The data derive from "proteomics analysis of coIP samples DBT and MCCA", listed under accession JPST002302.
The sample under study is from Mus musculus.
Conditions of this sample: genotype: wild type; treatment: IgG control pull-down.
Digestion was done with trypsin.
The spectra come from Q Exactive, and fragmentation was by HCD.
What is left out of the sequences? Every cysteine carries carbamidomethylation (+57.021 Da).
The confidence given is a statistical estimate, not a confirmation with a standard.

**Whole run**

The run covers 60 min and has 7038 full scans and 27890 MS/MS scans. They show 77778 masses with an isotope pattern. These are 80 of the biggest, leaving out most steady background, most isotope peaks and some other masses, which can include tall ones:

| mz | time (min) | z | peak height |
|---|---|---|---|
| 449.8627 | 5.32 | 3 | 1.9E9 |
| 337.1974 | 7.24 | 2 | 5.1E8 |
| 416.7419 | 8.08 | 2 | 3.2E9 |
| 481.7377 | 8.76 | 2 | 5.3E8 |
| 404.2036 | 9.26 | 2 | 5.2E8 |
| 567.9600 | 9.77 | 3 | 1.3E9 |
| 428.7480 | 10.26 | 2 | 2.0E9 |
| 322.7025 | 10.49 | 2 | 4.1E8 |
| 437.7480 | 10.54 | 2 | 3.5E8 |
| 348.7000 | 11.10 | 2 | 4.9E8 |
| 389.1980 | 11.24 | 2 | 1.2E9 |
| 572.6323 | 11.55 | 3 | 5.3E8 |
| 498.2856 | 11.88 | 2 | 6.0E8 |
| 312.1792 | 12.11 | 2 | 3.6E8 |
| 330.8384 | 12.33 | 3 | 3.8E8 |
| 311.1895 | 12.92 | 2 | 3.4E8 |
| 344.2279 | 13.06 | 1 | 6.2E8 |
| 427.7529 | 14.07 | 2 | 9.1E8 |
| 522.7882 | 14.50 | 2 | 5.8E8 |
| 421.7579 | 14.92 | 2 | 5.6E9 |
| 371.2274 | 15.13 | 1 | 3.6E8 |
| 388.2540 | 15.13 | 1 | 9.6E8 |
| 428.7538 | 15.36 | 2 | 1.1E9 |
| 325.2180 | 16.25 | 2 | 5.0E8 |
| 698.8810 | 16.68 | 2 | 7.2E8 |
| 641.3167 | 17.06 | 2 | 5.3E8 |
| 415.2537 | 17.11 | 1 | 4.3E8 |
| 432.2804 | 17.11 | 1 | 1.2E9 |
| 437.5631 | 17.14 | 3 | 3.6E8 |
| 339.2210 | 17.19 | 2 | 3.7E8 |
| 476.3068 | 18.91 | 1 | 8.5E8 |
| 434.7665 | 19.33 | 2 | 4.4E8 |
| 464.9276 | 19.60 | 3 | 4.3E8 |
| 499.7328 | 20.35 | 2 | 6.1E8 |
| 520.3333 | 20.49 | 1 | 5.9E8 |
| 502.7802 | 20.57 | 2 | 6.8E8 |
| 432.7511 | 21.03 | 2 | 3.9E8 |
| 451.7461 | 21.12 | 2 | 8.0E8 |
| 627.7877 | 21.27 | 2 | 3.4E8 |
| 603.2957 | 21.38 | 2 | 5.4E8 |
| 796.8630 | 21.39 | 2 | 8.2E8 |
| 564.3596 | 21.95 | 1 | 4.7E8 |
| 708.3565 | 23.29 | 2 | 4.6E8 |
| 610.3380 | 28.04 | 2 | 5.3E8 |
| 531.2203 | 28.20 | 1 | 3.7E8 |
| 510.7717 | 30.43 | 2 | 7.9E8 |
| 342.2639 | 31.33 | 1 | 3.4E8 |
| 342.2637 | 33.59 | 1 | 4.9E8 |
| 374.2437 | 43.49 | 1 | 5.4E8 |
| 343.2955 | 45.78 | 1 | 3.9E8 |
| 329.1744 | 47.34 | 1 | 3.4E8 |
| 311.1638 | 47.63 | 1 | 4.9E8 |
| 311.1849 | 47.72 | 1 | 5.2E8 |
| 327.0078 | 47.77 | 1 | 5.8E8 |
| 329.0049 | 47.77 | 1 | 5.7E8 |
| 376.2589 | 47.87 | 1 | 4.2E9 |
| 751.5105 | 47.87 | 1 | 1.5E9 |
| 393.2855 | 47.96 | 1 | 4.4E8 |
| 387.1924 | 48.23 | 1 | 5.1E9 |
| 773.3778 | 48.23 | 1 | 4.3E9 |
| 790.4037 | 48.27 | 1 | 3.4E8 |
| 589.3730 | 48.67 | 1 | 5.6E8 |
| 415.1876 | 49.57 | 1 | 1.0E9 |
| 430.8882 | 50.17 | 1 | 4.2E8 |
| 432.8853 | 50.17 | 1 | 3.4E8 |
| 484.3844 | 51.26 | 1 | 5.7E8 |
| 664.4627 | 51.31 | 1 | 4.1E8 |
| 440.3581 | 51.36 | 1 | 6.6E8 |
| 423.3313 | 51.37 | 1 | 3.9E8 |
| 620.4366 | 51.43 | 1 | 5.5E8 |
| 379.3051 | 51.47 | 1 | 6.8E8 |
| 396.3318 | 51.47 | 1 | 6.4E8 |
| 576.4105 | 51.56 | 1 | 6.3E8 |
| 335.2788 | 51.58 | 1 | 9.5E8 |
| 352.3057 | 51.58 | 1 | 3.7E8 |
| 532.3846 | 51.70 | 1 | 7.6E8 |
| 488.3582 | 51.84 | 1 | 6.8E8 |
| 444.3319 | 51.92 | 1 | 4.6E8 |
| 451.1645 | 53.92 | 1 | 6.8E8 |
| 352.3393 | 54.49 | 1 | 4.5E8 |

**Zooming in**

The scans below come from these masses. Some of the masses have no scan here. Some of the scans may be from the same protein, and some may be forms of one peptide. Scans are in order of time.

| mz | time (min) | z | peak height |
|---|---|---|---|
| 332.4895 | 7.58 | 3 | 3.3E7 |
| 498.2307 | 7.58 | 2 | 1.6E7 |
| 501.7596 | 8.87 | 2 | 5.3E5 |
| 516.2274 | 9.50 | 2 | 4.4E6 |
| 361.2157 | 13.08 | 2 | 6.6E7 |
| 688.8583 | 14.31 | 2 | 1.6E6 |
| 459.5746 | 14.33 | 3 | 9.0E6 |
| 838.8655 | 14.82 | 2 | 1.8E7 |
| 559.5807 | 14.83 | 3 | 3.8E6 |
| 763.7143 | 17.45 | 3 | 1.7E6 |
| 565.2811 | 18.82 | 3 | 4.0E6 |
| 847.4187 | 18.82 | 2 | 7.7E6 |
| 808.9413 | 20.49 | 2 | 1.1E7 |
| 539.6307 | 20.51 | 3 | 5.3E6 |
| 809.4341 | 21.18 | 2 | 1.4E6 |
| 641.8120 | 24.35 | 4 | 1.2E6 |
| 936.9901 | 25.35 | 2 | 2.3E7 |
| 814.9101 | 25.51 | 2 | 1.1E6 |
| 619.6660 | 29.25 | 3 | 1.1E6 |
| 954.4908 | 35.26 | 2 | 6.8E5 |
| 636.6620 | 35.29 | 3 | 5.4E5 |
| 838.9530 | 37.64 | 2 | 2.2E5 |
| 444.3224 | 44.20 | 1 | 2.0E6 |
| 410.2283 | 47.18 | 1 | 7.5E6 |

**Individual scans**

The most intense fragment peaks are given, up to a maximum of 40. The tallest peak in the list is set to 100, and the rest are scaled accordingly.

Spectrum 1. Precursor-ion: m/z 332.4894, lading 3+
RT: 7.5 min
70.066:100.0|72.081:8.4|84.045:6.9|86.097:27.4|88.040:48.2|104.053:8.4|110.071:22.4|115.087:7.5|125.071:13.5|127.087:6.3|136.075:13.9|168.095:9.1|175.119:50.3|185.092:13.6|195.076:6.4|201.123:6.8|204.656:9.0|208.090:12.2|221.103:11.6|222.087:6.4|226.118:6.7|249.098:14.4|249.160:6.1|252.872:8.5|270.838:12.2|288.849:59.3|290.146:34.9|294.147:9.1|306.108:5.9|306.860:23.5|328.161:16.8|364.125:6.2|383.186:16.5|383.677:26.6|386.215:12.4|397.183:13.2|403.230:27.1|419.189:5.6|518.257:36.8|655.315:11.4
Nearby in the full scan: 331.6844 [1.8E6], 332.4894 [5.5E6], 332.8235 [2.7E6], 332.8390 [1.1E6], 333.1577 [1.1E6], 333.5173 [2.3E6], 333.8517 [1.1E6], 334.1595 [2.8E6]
Peak identities: {"imm. P": 70.07, "imm. Q-17": 84.05, "imm. L/I": 86.10, "a1": 88.04, "imm. H": 110.07, "y1": 175.12, "a2": 185.09, "b2-18": 195.08, "int. PQ": 226.12, "y2": 290.15, "y7(3+)": 294.15, "y5(2+)": 328.16, "y6-18(2+)": 383.19, "y6-17(2+)": 383.68, "y3": 403.23, "y4": 518.26, "y5": 655.32}
Putative IDs:
* DPQHDLDR, 0.99
Source protein: Cytochrome b-c1 complex subunit Rieske, mitochondrial (Uqcrfs1, Q9CR68)

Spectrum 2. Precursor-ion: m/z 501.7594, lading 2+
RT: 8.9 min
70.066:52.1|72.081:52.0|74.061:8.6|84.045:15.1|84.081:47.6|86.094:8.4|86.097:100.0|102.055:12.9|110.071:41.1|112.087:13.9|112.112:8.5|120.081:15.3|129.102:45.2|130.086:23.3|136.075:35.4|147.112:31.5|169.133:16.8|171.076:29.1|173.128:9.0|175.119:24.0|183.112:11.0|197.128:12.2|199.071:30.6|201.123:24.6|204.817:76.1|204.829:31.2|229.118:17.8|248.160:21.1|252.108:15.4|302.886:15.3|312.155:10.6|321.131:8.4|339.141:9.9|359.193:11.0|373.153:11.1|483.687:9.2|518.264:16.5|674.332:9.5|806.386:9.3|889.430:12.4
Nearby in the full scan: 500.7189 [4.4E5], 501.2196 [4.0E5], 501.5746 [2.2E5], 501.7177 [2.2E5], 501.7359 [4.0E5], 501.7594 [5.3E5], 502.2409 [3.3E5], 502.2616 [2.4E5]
Peak identities: {"imm. V": 72.08, "imm. T": 74.06, "imm. E-18": 84.05, "imm. K-17": 84.08, "imm. L/I": 86.10, "imm. E": 102.06, "a1": 112.11, "y1-18": 129.10, "y1-17": 130.09, "y1": 147.11, "a2": 169.13, "b2": 197.13, "y2": 248.16, "b3": 312.16, "y3-18": 359.19, "y6-17": 674.33, "y7": 806.39}
Putative IDs:
* [Delta:H(2)C(2)]-LGDQSVETK, 0.60
Source protein: m-AAA protease-interacting protein 1, mitochondrial (Maip1, Q8BHE8), if the peptide is right

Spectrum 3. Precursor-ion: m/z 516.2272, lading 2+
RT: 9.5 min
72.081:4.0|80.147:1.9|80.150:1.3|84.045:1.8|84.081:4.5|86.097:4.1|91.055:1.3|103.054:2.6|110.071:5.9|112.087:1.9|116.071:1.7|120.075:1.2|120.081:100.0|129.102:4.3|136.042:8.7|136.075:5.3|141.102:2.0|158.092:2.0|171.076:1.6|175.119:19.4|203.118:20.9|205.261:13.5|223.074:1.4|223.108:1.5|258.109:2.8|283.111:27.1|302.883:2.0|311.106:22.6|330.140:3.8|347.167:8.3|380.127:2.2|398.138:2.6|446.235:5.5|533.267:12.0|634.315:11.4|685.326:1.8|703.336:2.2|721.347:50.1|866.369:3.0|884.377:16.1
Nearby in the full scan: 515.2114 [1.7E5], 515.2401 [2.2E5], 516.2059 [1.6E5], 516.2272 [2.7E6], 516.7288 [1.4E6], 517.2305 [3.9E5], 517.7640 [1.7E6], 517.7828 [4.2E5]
Peak identities: {"imm. V": 72.08, "imm. R-17": 112.09, "imm. F": 120.08, "y1-17": 158.09, "y1": 175.12, "a2": 283.11, "b2": 311.11, "y3-17": 330.14, "y3": 347.17, "b3-18": 380.13, "b3": 398.14, "y4": 446.24, "y5": 533.27, "y6": 634.32, "y7-18": 703.34, "y7": 721.35, "y8-18": 866.37, "y8": 884.38}
Putative IDs:
* FM[Dioxidation]STSVGDR, 0.90
Source protein: Immunoglobulin kappa variable 6-13 (Igkv6-13, A0A0G2JGY3)

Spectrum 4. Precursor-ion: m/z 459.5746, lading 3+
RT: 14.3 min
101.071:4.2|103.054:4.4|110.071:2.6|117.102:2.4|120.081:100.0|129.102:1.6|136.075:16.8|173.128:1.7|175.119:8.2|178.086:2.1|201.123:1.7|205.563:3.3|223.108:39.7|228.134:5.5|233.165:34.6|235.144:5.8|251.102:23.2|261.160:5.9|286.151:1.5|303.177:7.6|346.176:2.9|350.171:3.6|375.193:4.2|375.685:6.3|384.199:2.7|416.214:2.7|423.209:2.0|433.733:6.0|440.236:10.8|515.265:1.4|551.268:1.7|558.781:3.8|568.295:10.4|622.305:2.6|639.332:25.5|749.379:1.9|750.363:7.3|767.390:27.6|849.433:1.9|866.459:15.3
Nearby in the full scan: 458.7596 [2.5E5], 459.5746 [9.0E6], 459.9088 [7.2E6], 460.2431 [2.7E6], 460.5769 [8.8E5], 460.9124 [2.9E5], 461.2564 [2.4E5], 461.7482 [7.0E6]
Peak identities: {"imm. Q": 101.07, "imm. H": 110.07, "imm. F": 120.08, "imm. Y": 136.08, "int. LS-28": 173.13, "y1": 175.12, "int. LS": 201.12, "int. SY-28": 223.11, "int. VQ": 228.13, "a2": 233.17, "int. SY": 251.10, "b2": 261.16, "y2-17": 286.15, "y2": 303.18, "int. SYV": 350.17, "y6-17(2+)": 375.69, "y6(2+)": 384.20, "y3-17": 423.21, "y7(2+)": 433.73, "y3": 440.24, "y8(2+)": 515.27, "y4-17": 551.27, "y9(2+)": 558.78, "y4": 568.30, "y5-17": 622.31, "y5": 639.33, "y6-17": 750.36, "y6": 767.39, "y7-17": 849.43, "y7": 866.46}
Putative IDs:
* FLSYVQAQHQR, 0.99
Source protein: 2-methoxy-6-polyprenyl-1,4-benzoquinol methylase, mitochondrial (Coq5, Q9CXI0)

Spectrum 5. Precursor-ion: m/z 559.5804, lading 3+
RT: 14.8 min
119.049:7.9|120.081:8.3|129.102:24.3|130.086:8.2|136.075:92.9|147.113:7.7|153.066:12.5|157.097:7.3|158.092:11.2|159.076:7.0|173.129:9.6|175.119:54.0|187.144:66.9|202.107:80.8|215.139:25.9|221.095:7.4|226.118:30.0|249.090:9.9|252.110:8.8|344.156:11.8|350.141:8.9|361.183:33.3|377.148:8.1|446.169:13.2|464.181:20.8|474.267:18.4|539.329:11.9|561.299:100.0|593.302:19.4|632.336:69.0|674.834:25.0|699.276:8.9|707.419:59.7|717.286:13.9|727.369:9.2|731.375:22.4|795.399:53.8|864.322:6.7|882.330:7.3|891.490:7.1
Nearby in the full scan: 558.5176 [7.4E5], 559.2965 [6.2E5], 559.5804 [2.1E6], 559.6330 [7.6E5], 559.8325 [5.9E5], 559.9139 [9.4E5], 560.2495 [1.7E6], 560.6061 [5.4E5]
Peak identities: {"imm. Y": 136.08, "y1-17": 158.09, "int. AS": 159.08, "y1": 175.12, "a2": 221.10, "b2": 249.09, "y3-17": 344.16, "y3": 361.18, "b3": 377.15, "b4-18": 446.17, "b4": 464.18, "y4": 474.27, "y5": 561.30, "y6": 632.34, "b7-18": 717.29, "y7": 795.40, "b8-18": 864.32, "b8": 882.33}
Putative IDs:
* M[Oxidation]TQSPSSM[Oxidation]YASLGER, 0.99
Source protein: Anti-colorectal carcinoma light chain (Q7TS98)

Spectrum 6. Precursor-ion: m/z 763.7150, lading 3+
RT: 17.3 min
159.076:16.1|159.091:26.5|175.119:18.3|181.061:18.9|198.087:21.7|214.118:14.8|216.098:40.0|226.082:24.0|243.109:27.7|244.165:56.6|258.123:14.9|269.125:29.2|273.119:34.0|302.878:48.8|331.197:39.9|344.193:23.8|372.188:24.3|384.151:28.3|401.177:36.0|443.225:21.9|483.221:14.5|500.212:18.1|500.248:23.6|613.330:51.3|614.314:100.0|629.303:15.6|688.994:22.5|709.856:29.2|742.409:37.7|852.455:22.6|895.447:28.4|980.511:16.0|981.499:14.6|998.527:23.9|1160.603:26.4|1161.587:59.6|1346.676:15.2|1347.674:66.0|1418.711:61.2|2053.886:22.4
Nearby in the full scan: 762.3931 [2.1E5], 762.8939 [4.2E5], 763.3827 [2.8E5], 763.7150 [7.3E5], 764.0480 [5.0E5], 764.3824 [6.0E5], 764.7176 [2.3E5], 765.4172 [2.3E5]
Peak identities: {"b2": 159.08, "imm. W": 159.09, "int. SQ-18": 198.09, "int. NV": 214.12, "int. SQ": 216.10, "int. QN": 243.11, "y2": 244.17, "int. AW": 258.12, "b3-18": 269.13, "int. GTN": 273.12, "y3": 331.20, "int. NVGT": 372.19, "b4-17": 384.15, "b4": 401.18, "b5-17": 483.22, "b5": 500.25, "y6": 614.31, "y12(2+)": 709.86, "y7": 742.41, "y8-18": 852.46, "y16(2+)": 895.45, "y9-18": 980.51, "y9-17": 981.50, "y9": 998.53, "y10": 1161.59, "y11": 1347.67, "y12": 1418.71}
Putative IDs:
* ASQNVGTNVAWYQQKPGQ[Deamidated]SPK, 0.85
Source protein: Immunoglobulin kappa variable 6-15 (Igkv6-15, A0A140T8M5)

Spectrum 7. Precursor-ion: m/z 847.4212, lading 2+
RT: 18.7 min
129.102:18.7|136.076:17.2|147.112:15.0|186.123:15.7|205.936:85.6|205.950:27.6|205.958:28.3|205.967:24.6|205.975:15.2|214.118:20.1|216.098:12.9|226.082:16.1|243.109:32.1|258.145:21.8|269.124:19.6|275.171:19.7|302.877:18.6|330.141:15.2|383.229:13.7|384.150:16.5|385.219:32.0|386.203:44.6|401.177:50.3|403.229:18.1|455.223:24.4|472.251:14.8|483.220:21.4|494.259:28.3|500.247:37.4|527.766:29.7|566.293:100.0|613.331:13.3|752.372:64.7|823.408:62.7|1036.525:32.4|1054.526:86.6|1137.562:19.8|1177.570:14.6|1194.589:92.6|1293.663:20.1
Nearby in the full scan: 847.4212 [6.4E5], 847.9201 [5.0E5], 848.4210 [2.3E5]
Against scan 6, the neutral mass is about 595.30 Da lighter. Shared peaks include that scan's b4 and b5. Moved by the same mass: scan 6's y7 to 147.11 (y1 here), y9 to 403.23 (y3 here), y10 to 566.29 (y4 here), y11 to 752.37 (y5 here), y12 to 823.41 (y6 here).
Peak identities: {"y1-18": 129.10, "imm. Y": 136.08, "y1": 147.11, "int. NV-28": 186.12, "int. NV": 214.12, "int. SQ": 216.10, "int. QN": 243.11, "y2-17": 258.15, "b3-18": 269.12, "y2": 275.17, "int. SQN": 330.14, "b4-17": 384.15, "y3-18": 385.22, "y3-17": 386.20, "b4": 401.18, "y3": 403.23, "a5": 472.25, "b5-17": 483.22, "b5": 500.25, "y4": 566.29, "y5": 752.37, "y6": 823.41, "y8": 1036.53, "y9": 1137.56, "y10-17": 1177.57, "y10": 1194.59, "y11": 1293.66}
Putative IDs:
* ASQNVGTNVAWYQQK, 0.99
Source protein: Immunoglobulin kappa variable 6-15 (Igkv6-15, A0A140T8M5)

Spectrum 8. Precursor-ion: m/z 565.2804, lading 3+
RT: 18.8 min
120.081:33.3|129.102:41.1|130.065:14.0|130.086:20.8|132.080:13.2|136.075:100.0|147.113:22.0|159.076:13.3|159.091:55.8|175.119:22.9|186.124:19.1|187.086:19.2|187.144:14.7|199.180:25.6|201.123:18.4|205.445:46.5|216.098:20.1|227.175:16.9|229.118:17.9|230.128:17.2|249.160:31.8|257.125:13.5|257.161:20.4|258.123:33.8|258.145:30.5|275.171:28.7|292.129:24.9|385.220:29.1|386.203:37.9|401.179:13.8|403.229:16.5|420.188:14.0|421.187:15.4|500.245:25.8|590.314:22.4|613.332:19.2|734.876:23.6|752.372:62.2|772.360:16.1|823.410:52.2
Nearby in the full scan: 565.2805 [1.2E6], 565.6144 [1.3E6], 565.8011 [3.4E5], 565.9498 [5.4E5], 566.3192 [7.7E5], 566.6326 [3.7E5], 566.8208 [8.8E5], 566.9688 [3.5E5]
Same neutral mass as scan 7, at another charge and at about the same time. The peaks in common include scan 7's b4, b5, y1, y2, y3, y5 and y6.
Peak identities: {"y1-18": 129.10, "y1-17": 130.09, "imm. Y": 136.08, "y1": 147.11, "b2": 159.08, "imm. W": 159.09, "int. SQ": 216.10, "int. AW-28": 230.13, "int. QQ": 257.13, "y2-18": 257.16, "int. AW": 258.12, "y2-17": 258.15, "y2": 275.17, "int. YQ": 292.13, "y3-18": 385.22, "y3-17": 386.20, "b4": 401.18, "y3": 403.23, "int. YQQ": 420.19, "int. AWY": 421.19, "b5": 500.25, "y5": 752.37, "b8": 772.36, "y6": 823.41}
Putative IDs:
* ASQNVGTNVAWYQQK, 0.99
Source protein: Immunoglobulin kappa variable 6-15 (Igkv6-15, A0A140T8M5)

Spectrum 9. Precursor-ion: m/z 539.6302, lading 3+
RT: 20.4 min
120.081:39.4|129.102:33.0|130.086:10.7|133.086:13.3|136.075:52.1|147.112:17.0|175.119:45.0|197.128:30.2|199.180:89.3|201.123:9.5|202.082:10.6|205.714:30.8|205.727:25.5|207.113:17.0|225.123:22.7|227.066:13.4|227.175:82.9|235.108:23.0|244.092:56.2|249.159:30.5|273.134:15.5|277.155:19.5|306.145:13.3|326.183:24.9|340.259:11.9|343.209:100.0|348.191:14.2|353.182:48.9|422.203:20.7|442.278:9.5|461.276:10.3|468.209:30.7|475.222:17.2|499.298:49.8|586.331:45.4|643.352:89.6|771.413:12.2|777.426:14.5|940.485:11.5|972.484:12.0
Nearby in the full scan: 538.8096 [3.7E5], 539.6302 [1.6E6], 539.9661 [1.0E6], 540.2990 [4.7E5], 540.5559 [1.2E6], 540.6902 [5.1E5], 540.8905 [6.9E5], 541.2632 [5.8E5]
Peak identities: {"imm. Y": 136.08, "y1": 175.12, "int. VP": 197.13, "a2": 199.18, "int. SN": 202.08, "int. YA-28": 207.11, "b2": 227.18, "int. YA": 235.11, "int. IY-28": 249.16, "int. IY": 277.16, "int. YAA": 306.15, "y3-17": 326.18, "b3": 340.26, "y3": 343.21, "int. IYA": 348.19, "y4": 442.28, "int. LIYA": 461.28, "y5": 499.30, "y6": 586.33, "y7": 643.35, "y8": 771.41, "y10": 972.48}
Putative IDs:
* LLIYAASNQGSGVPAR, 0.99
Source protein: Ig kappa chain V-III region PC 2880/PC 1229 (P01654)

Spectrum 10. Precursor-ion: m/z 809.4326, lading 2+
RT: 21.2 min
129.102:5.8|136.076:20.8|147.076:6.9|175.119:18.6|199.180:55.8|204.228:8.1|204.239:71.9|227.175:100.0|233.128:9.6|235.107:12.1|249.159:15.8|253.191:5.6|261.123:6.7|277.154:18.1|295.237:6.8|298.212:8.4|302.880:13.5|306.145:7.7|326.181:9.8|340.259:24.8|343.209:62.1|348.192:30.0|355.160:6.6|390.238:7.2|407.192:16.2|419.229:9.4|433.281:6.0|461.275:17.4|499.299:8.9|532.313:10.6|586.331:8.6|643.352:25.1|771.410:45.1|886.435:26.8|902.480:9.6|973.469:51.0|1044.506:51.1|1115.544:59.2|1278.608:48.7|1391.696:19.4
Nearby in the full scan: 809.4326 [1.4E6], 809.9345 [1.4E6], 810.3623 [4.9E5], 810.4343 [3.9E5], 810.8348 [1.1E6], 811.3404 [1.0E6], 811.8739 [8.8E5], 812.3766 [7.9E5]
Relative to scan 9, the neutral mass is about 0.98 Da heavier. The peaks in common include scan 9's b2, b3, y1, y3, y5, y6, y7 and y8. Shifted by that mass: scan 9's y10 to 973.47.
Peak identities: {"imm. Y": 136.08, "y1": 175.12, "a2": 199.18, "b2": 227.18, "int. YA": 235.11, "int. IY-28": 249.16, "int. IY": 277.15, "int. YAA": 306.15, "y3-17": 326.18, "b3": 340.26, "y3": 343.21, "int. IYA": 348.19, "int. LIY": 390.24, "int. IYAA": 419.23, "int. LIYA": 461.28, "y5": 499.30, "y6": 586.33, "y7": 643.35, "y8": 771.41, "y9": 886.44, "y10": 973.47, "y11": 1044.51, "y12": 1115.54, "y13": 1278.61, "y14": 1391.70}
Putative IDs:
* LLIYAASN[Deamidated]QGSGVPAR, 0.98
Source protein: Ig kappa chain V-III region PC 2880/PC 1229 (P01654)

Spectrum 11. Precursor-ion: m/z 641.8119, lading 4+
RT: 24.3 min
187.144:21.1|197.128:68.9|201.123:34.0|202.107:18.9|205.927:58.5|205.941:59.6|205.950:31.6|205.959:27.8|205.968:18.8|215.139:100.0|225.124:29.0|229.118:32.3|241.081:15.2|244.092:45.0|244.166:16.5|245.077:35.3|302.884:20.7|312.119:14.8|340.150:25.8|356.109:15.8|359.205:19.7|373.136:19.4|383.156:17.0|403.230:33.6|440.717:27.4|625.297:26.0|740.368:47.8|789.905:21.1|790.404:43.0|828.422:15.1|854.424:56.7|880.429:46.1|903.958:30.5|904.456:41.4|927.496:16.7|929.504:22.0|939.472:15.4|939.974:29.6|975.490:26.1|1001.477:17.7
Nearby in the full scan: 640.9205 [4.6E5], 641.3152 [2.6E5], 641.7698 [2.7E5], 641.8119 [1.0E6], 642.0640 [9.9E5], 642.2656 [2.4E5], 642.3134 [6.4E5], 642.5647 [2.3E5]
Peak identities: {"a2": 215.14, "b2-18": 225.12, "b3-18": 340.15, "y3": 403.23, "y7(2+)": 440.72, "y12(2+)": 740.37, "y13(2+)": 789.91, "y14(2+)": 854.42, "y7": 880.43, "y15(2+)": 903.96, "y15(2+)+i": 904.46, "y16(2+)": 939.47, "y16(2+)+i": 939.97}
Putative IDs:
* EIDQ[Deamidated]EAAVEVSQLRDPQHDLDR, 0.35
Source protein: Cytochrome b-c1 complex subunit Rieske, mitochondrial (Uqcrfs1, Q9CR68), if the peptide is right

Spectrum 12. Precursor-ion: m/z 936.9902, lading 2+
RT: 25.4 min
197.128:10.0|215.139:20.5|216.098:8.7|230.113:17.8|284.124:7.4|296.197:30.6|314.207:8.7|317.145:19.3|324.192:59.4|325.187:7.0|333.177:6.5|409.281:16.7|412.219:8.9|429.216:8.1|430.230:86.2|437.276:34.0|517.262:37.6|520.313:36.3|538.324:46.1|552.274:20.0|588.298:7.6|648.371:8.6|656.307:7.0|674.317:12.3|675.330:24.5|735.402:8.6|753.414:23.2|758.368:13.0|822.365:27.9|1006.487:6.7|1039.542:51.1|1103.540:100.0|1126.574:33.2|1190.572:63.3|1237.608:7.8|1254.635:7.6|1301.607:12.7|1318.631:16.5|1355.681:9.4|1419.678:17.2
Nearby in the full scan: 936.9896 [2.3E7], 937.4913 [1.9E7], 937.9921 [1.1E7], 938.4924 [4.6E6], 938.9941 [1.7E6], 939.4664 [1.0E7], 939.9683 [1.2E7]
Peak identities: {"int. LT-18": 197.13, "int. LT": 215.14, "int. QS": 216.10, "int. TQ": 230.11, "int. PGE": 284.12, "int. VLT-18": 296.20, "int. VLT": 314.21, "int. TQS": 317.15, "b3-17": 324.19, "y3": 333.18, "y4-18": 412.22, "int. PAIM[Oxidation]": 429.22, "y4": 430.23, "b4-17": 437.28, "y5": 517.26, "b5-17": 538.32, "y11(2+)": 552.27, "y6": 588.30, "y7": 675.33, "b7-17": 753.41, "y15-17(2+)": 758.37, "y8": 822.37, "y10": 1006.49, "y11-64": 1039.54, "y11": 1103.54, "y12-64": 1126.57, "y12": 1190.57, "y13-64": 1254.64, "y13-17": 1301.61, "y13": 1318.63, "y14-64": 1355.68, "y14": 1419.68}
Putative IDs:
* QIVLTQSPAIM[Oxidation]SASPGEK, 0.70
* QIVLTQSPALM[Oxidation]SASPGEK, 0.25
The sequence fits with Ile and with Leu.
Source protein: a variant or close relative of Ig-like domain-containing protein (Q5XFY8)

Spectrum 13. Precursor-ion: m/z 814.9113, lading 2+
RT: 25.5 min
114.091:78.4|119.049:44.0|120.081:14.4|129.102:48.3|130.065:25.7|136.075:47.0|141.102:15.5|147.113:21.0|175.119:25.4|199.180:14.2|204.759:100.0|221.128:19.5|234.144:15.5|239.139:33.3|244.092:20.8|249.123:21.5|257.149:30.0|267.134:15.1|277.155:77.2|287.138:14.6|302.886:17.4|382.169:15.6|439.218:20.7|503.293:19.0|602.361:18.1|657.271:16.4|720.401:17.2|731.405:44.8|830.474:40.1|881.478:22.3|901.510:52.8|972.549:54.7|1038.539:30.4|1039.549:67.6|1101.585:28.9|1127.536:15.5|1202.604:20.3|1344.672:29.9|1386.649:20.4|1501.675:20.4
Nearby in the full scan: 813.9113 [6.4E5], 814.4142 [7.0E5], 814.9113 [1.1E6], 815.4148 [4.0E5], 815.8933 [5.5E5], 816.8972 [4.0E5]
Peak identities: {"y1": 175.12, "a2": 257.15, "b2-18": 267.13, "y4": 503.29, "y5": 602.36, "b5": 657.27, "y6": 731.41, "y7": 830.47, "y8": 901.51, "y9": 972.55, "y10": 1101.59, "y12": 1344.67}
Putative IDs:
* [Acetyl]-EIDQEAAVEVSQLR, 0.75
Source protein: Cytochrome b-c1 complex subunit Rieske, mitochondrial (Uqcrfs1, Q9CR68), if the peptide is right

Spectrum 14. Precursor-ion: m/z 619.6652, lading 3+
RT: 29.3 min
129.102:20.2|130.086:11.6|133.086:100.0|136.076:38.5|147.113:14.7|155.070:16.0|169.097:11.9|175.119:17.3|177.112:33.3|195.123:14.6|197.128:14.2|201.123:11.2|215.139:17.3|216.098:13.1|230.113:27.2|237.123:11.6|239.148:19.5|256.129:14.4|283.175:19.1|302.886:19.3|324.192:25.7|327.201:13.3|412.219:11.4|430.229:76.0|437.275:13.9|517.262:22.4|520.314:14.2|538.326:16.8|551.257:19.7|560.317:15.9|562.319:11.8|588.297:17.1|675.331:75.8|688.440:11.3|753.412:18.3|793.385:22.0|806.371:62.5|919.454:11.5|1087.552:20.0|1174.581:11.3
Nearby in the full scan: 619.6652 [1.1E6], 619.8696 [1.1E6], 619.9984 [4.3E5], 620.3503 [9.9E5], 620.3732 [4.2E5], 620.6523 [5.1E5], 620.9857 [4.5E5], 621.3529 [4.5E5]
Peak identities: {"y1-18": 129.10, "y1-17": 130.09, "y1": 147.11, "int. PA": 169.10, "int. LT-18": 197.13, "int. LT": 215.14, "int. QS": 216.10, "int. TQ": 230.11, "int. SPA": 256.13, "b3-17": 324.19, "y4-18": 412.22, "y4": 430.23, "b4-17": 437.28, "y5": 517.26, "b5-17": 538.33, "y6": 588.30, "y7": 675.33, "b7-17": 753.41, "y8": 806.37, "y9": 919.45, "y11": 1087.55, "y12": 1174.58}
Putative IDs:
* QIVLTQSPAIMSASPGEK, 0.70
* QIVLTQSPALMSASPGEK, 0.25
The sequence fits with Ile and with Leu.
Source protein: a variant or close relative of Ig-like domain-containing protein (Q5XFY8)

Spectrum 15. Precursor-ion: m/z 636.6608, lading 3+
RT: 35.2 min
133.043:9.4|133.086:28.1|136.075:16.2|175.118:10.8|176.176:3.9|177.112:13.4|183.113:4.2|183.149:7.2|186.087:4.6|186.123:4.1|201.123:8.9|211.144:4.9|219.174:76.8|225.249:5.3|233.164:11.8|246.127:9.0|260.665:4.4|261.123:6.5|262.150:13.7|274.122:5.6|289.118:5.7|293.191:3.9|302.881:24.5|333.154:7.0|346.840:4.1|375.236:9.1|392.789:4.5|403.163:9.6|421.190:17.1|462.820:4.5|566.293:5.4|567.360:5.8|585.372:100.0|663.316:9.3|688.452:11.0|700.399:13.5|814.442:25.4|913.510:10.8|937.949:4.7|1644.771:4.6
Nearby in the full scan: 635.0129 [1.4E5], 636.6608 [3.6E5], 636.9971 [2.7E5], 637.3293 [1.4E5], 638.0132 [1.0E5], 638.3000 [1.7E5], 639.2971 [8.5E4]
Peak identities: {"imm. C(cam)": 133.04, "y1": 175.12, "int. IS-18": 183.11, "int. PL-28": 183.15, "int. GQ": 186.09, "int. IS": 201.12, "int. PL": 211.14, "a2": 233.16, "int. LC-28": 246.13, "y2": 262.15, "int. LC": 274.12, "y5(2+)": 293.19, "int. FGQ": 333.15, "y3": 375.24, "int. CLE": 403.16, "b3": 421.19, "y5-18": 567.36, "y5": 585.37, "b5": 663.32, "y6": 700.40, "y7": 814.44, "y8": 913.51}
Putative IDs:
* FLCLEFGQVNDPLISR, 0.99
Source protein: 2-methoxy-6-polyprenyl-1,4-benzoquinol methylase, mitochondrial (Coq5, Q9CXI0)

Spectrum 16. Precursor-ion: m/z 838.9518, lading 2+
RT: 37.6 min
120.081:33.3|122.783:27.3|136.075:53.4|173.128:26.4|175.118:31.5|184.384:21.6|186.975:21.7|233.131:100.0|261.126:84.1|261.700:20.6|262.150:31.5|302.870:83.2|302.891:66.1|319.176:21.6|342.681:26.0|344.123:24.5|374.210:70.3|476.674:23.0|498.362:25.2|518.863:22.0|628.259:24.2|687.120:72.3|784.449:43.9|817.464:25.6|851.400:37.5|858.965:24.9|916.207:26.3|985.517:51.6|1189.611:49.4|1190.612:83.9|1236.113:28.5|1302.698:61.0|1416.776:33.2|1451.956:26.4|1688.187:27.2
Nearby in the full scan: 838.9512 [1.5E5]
Peak identities: {"imm. F": 120.08, "y1": 175.12, "a2": 233.13, "b2": 261.13, "b3": 374.21, "y6": 784.45, "y8": 985.52, "y10": 1189.61, "y10+i": 1190.61, "y11": 1302.70}
Putative IDs:
* M[Oxidation]IILGFSNPINWVR as its M+1 isotope, 0.90
Source protein: m-AAA protease-interacting protein 1, mitochondrial (Maip1, Q8BHE8)

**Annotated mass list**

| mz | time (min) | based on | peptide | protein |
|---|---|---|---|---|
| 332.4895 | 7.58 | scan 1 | DPQHDLDR | Uqcrfs1 |
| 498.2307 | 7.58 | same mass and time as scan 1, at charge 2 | DPQHDLDR | Uqcrfs1 |
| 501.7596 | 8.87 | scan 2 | [Delta:H(2)C(2)]-LGDQSVETK (uncertain) | Maip1, if the peptide is right |
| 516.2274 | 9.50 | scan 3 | FM[Dioxidation]STSVGDR | Igkv6-13 |
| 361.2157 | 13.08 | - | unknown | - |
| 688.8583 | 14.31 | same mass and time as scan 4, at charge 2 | FLSYVQAQHQR | Coq5 |
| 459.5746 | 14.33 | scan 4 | FLSYVQAQHQR | Coq5 |
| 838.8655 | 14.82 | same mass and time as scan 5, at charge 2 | M[Oxidation]TQSPSSM[Oxidation]YASLGER | Anti-colorectal carcinoma light chain (Q7TS98) |
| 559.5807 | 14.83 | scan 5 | M[Oxidation]TQSPSSM[Oxidation]YASLGER | Anti-colorectal carcinoma light chain (Q7TS98) |
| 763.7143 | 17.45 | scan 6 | ASQNVGTNVAWYQQKPGQ[Deamidated]SPK | Igkv6-15 |
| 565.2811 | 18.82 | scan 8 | ASQNVGTNVAWYQQK | Igkv6-15 |
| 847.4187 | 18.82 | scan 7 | ASQNVGTNVAWYQQK | Igkv6-15 |
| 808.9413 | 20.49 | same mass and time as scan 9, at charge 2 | LLIYAASNQGSGVPAR | Ig kappa chain V-III region PC 2880/PC 1229 (P01654) |
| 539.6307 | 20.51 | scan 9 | LLIYAASNQGSGVPAR | Ig kappa chain V-III region PC 2880/PC 1229 (P01654) |
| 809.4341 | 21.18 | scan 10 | LLIYAASN[Deamidated]QGSGVPAR | Ig kappa chain V-III region PC 2880/PC 1229 (P01654) |
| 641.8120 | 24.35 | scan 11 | EIDQ[Deamidated]EAAVEVSQLRDPQHDLDR (only a guess) | Uqcrfs1, if the peptide is right |
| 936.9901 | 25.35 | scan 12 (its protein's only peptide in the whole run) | QIVLTQSPAIM[Oxidation]SASPGEK (I or L uncertain) | a variant or close relative of Ig-like domain-containing protein (Q5XFY8) (rests on one peptide) |
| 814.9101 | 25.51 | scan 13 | [Acetyl]-EIDQEAAVEVSQLR (uncertain) | Uqcrfs1, if the peptide is right |
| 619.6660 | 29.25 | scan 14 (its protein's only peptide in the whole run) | QIVLTQSPAIMSASPGEK (I or L uncertain) | a variant or close relative of Ig-like domain-containing protein (Q5XFY8) (rests on one peptide) |
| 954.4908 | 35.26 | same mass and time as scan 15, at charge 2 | FLCLEFGQVNDPLISR | Coq5 |
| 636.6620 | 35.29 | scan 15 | FLCLEFGQVNDPLISR | Coq5 |
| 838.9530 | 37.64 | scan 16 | M[Oxidation]IILGFSNPINWVR as its M+1 isotope | Maip1 |
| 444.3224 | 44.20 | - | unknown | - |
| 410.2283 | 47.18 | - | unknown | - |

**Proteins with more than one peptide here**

- Scans 4 and 15: 2 peptides of 2-methoxy-6-polyprenyl-1,4-benzoquinol methylase, mitochondrial (Coq5, Q9CXI0). These scans cover residues 124-134 and 242-257 of its 327 residues.
- Scans 6, 7 and 8: 2 peptides of Immunoglobulin kappa variable 6-15 (Igkv6-15, A0A140T8M5). These scans cover residues 45-65 of its 115 residues.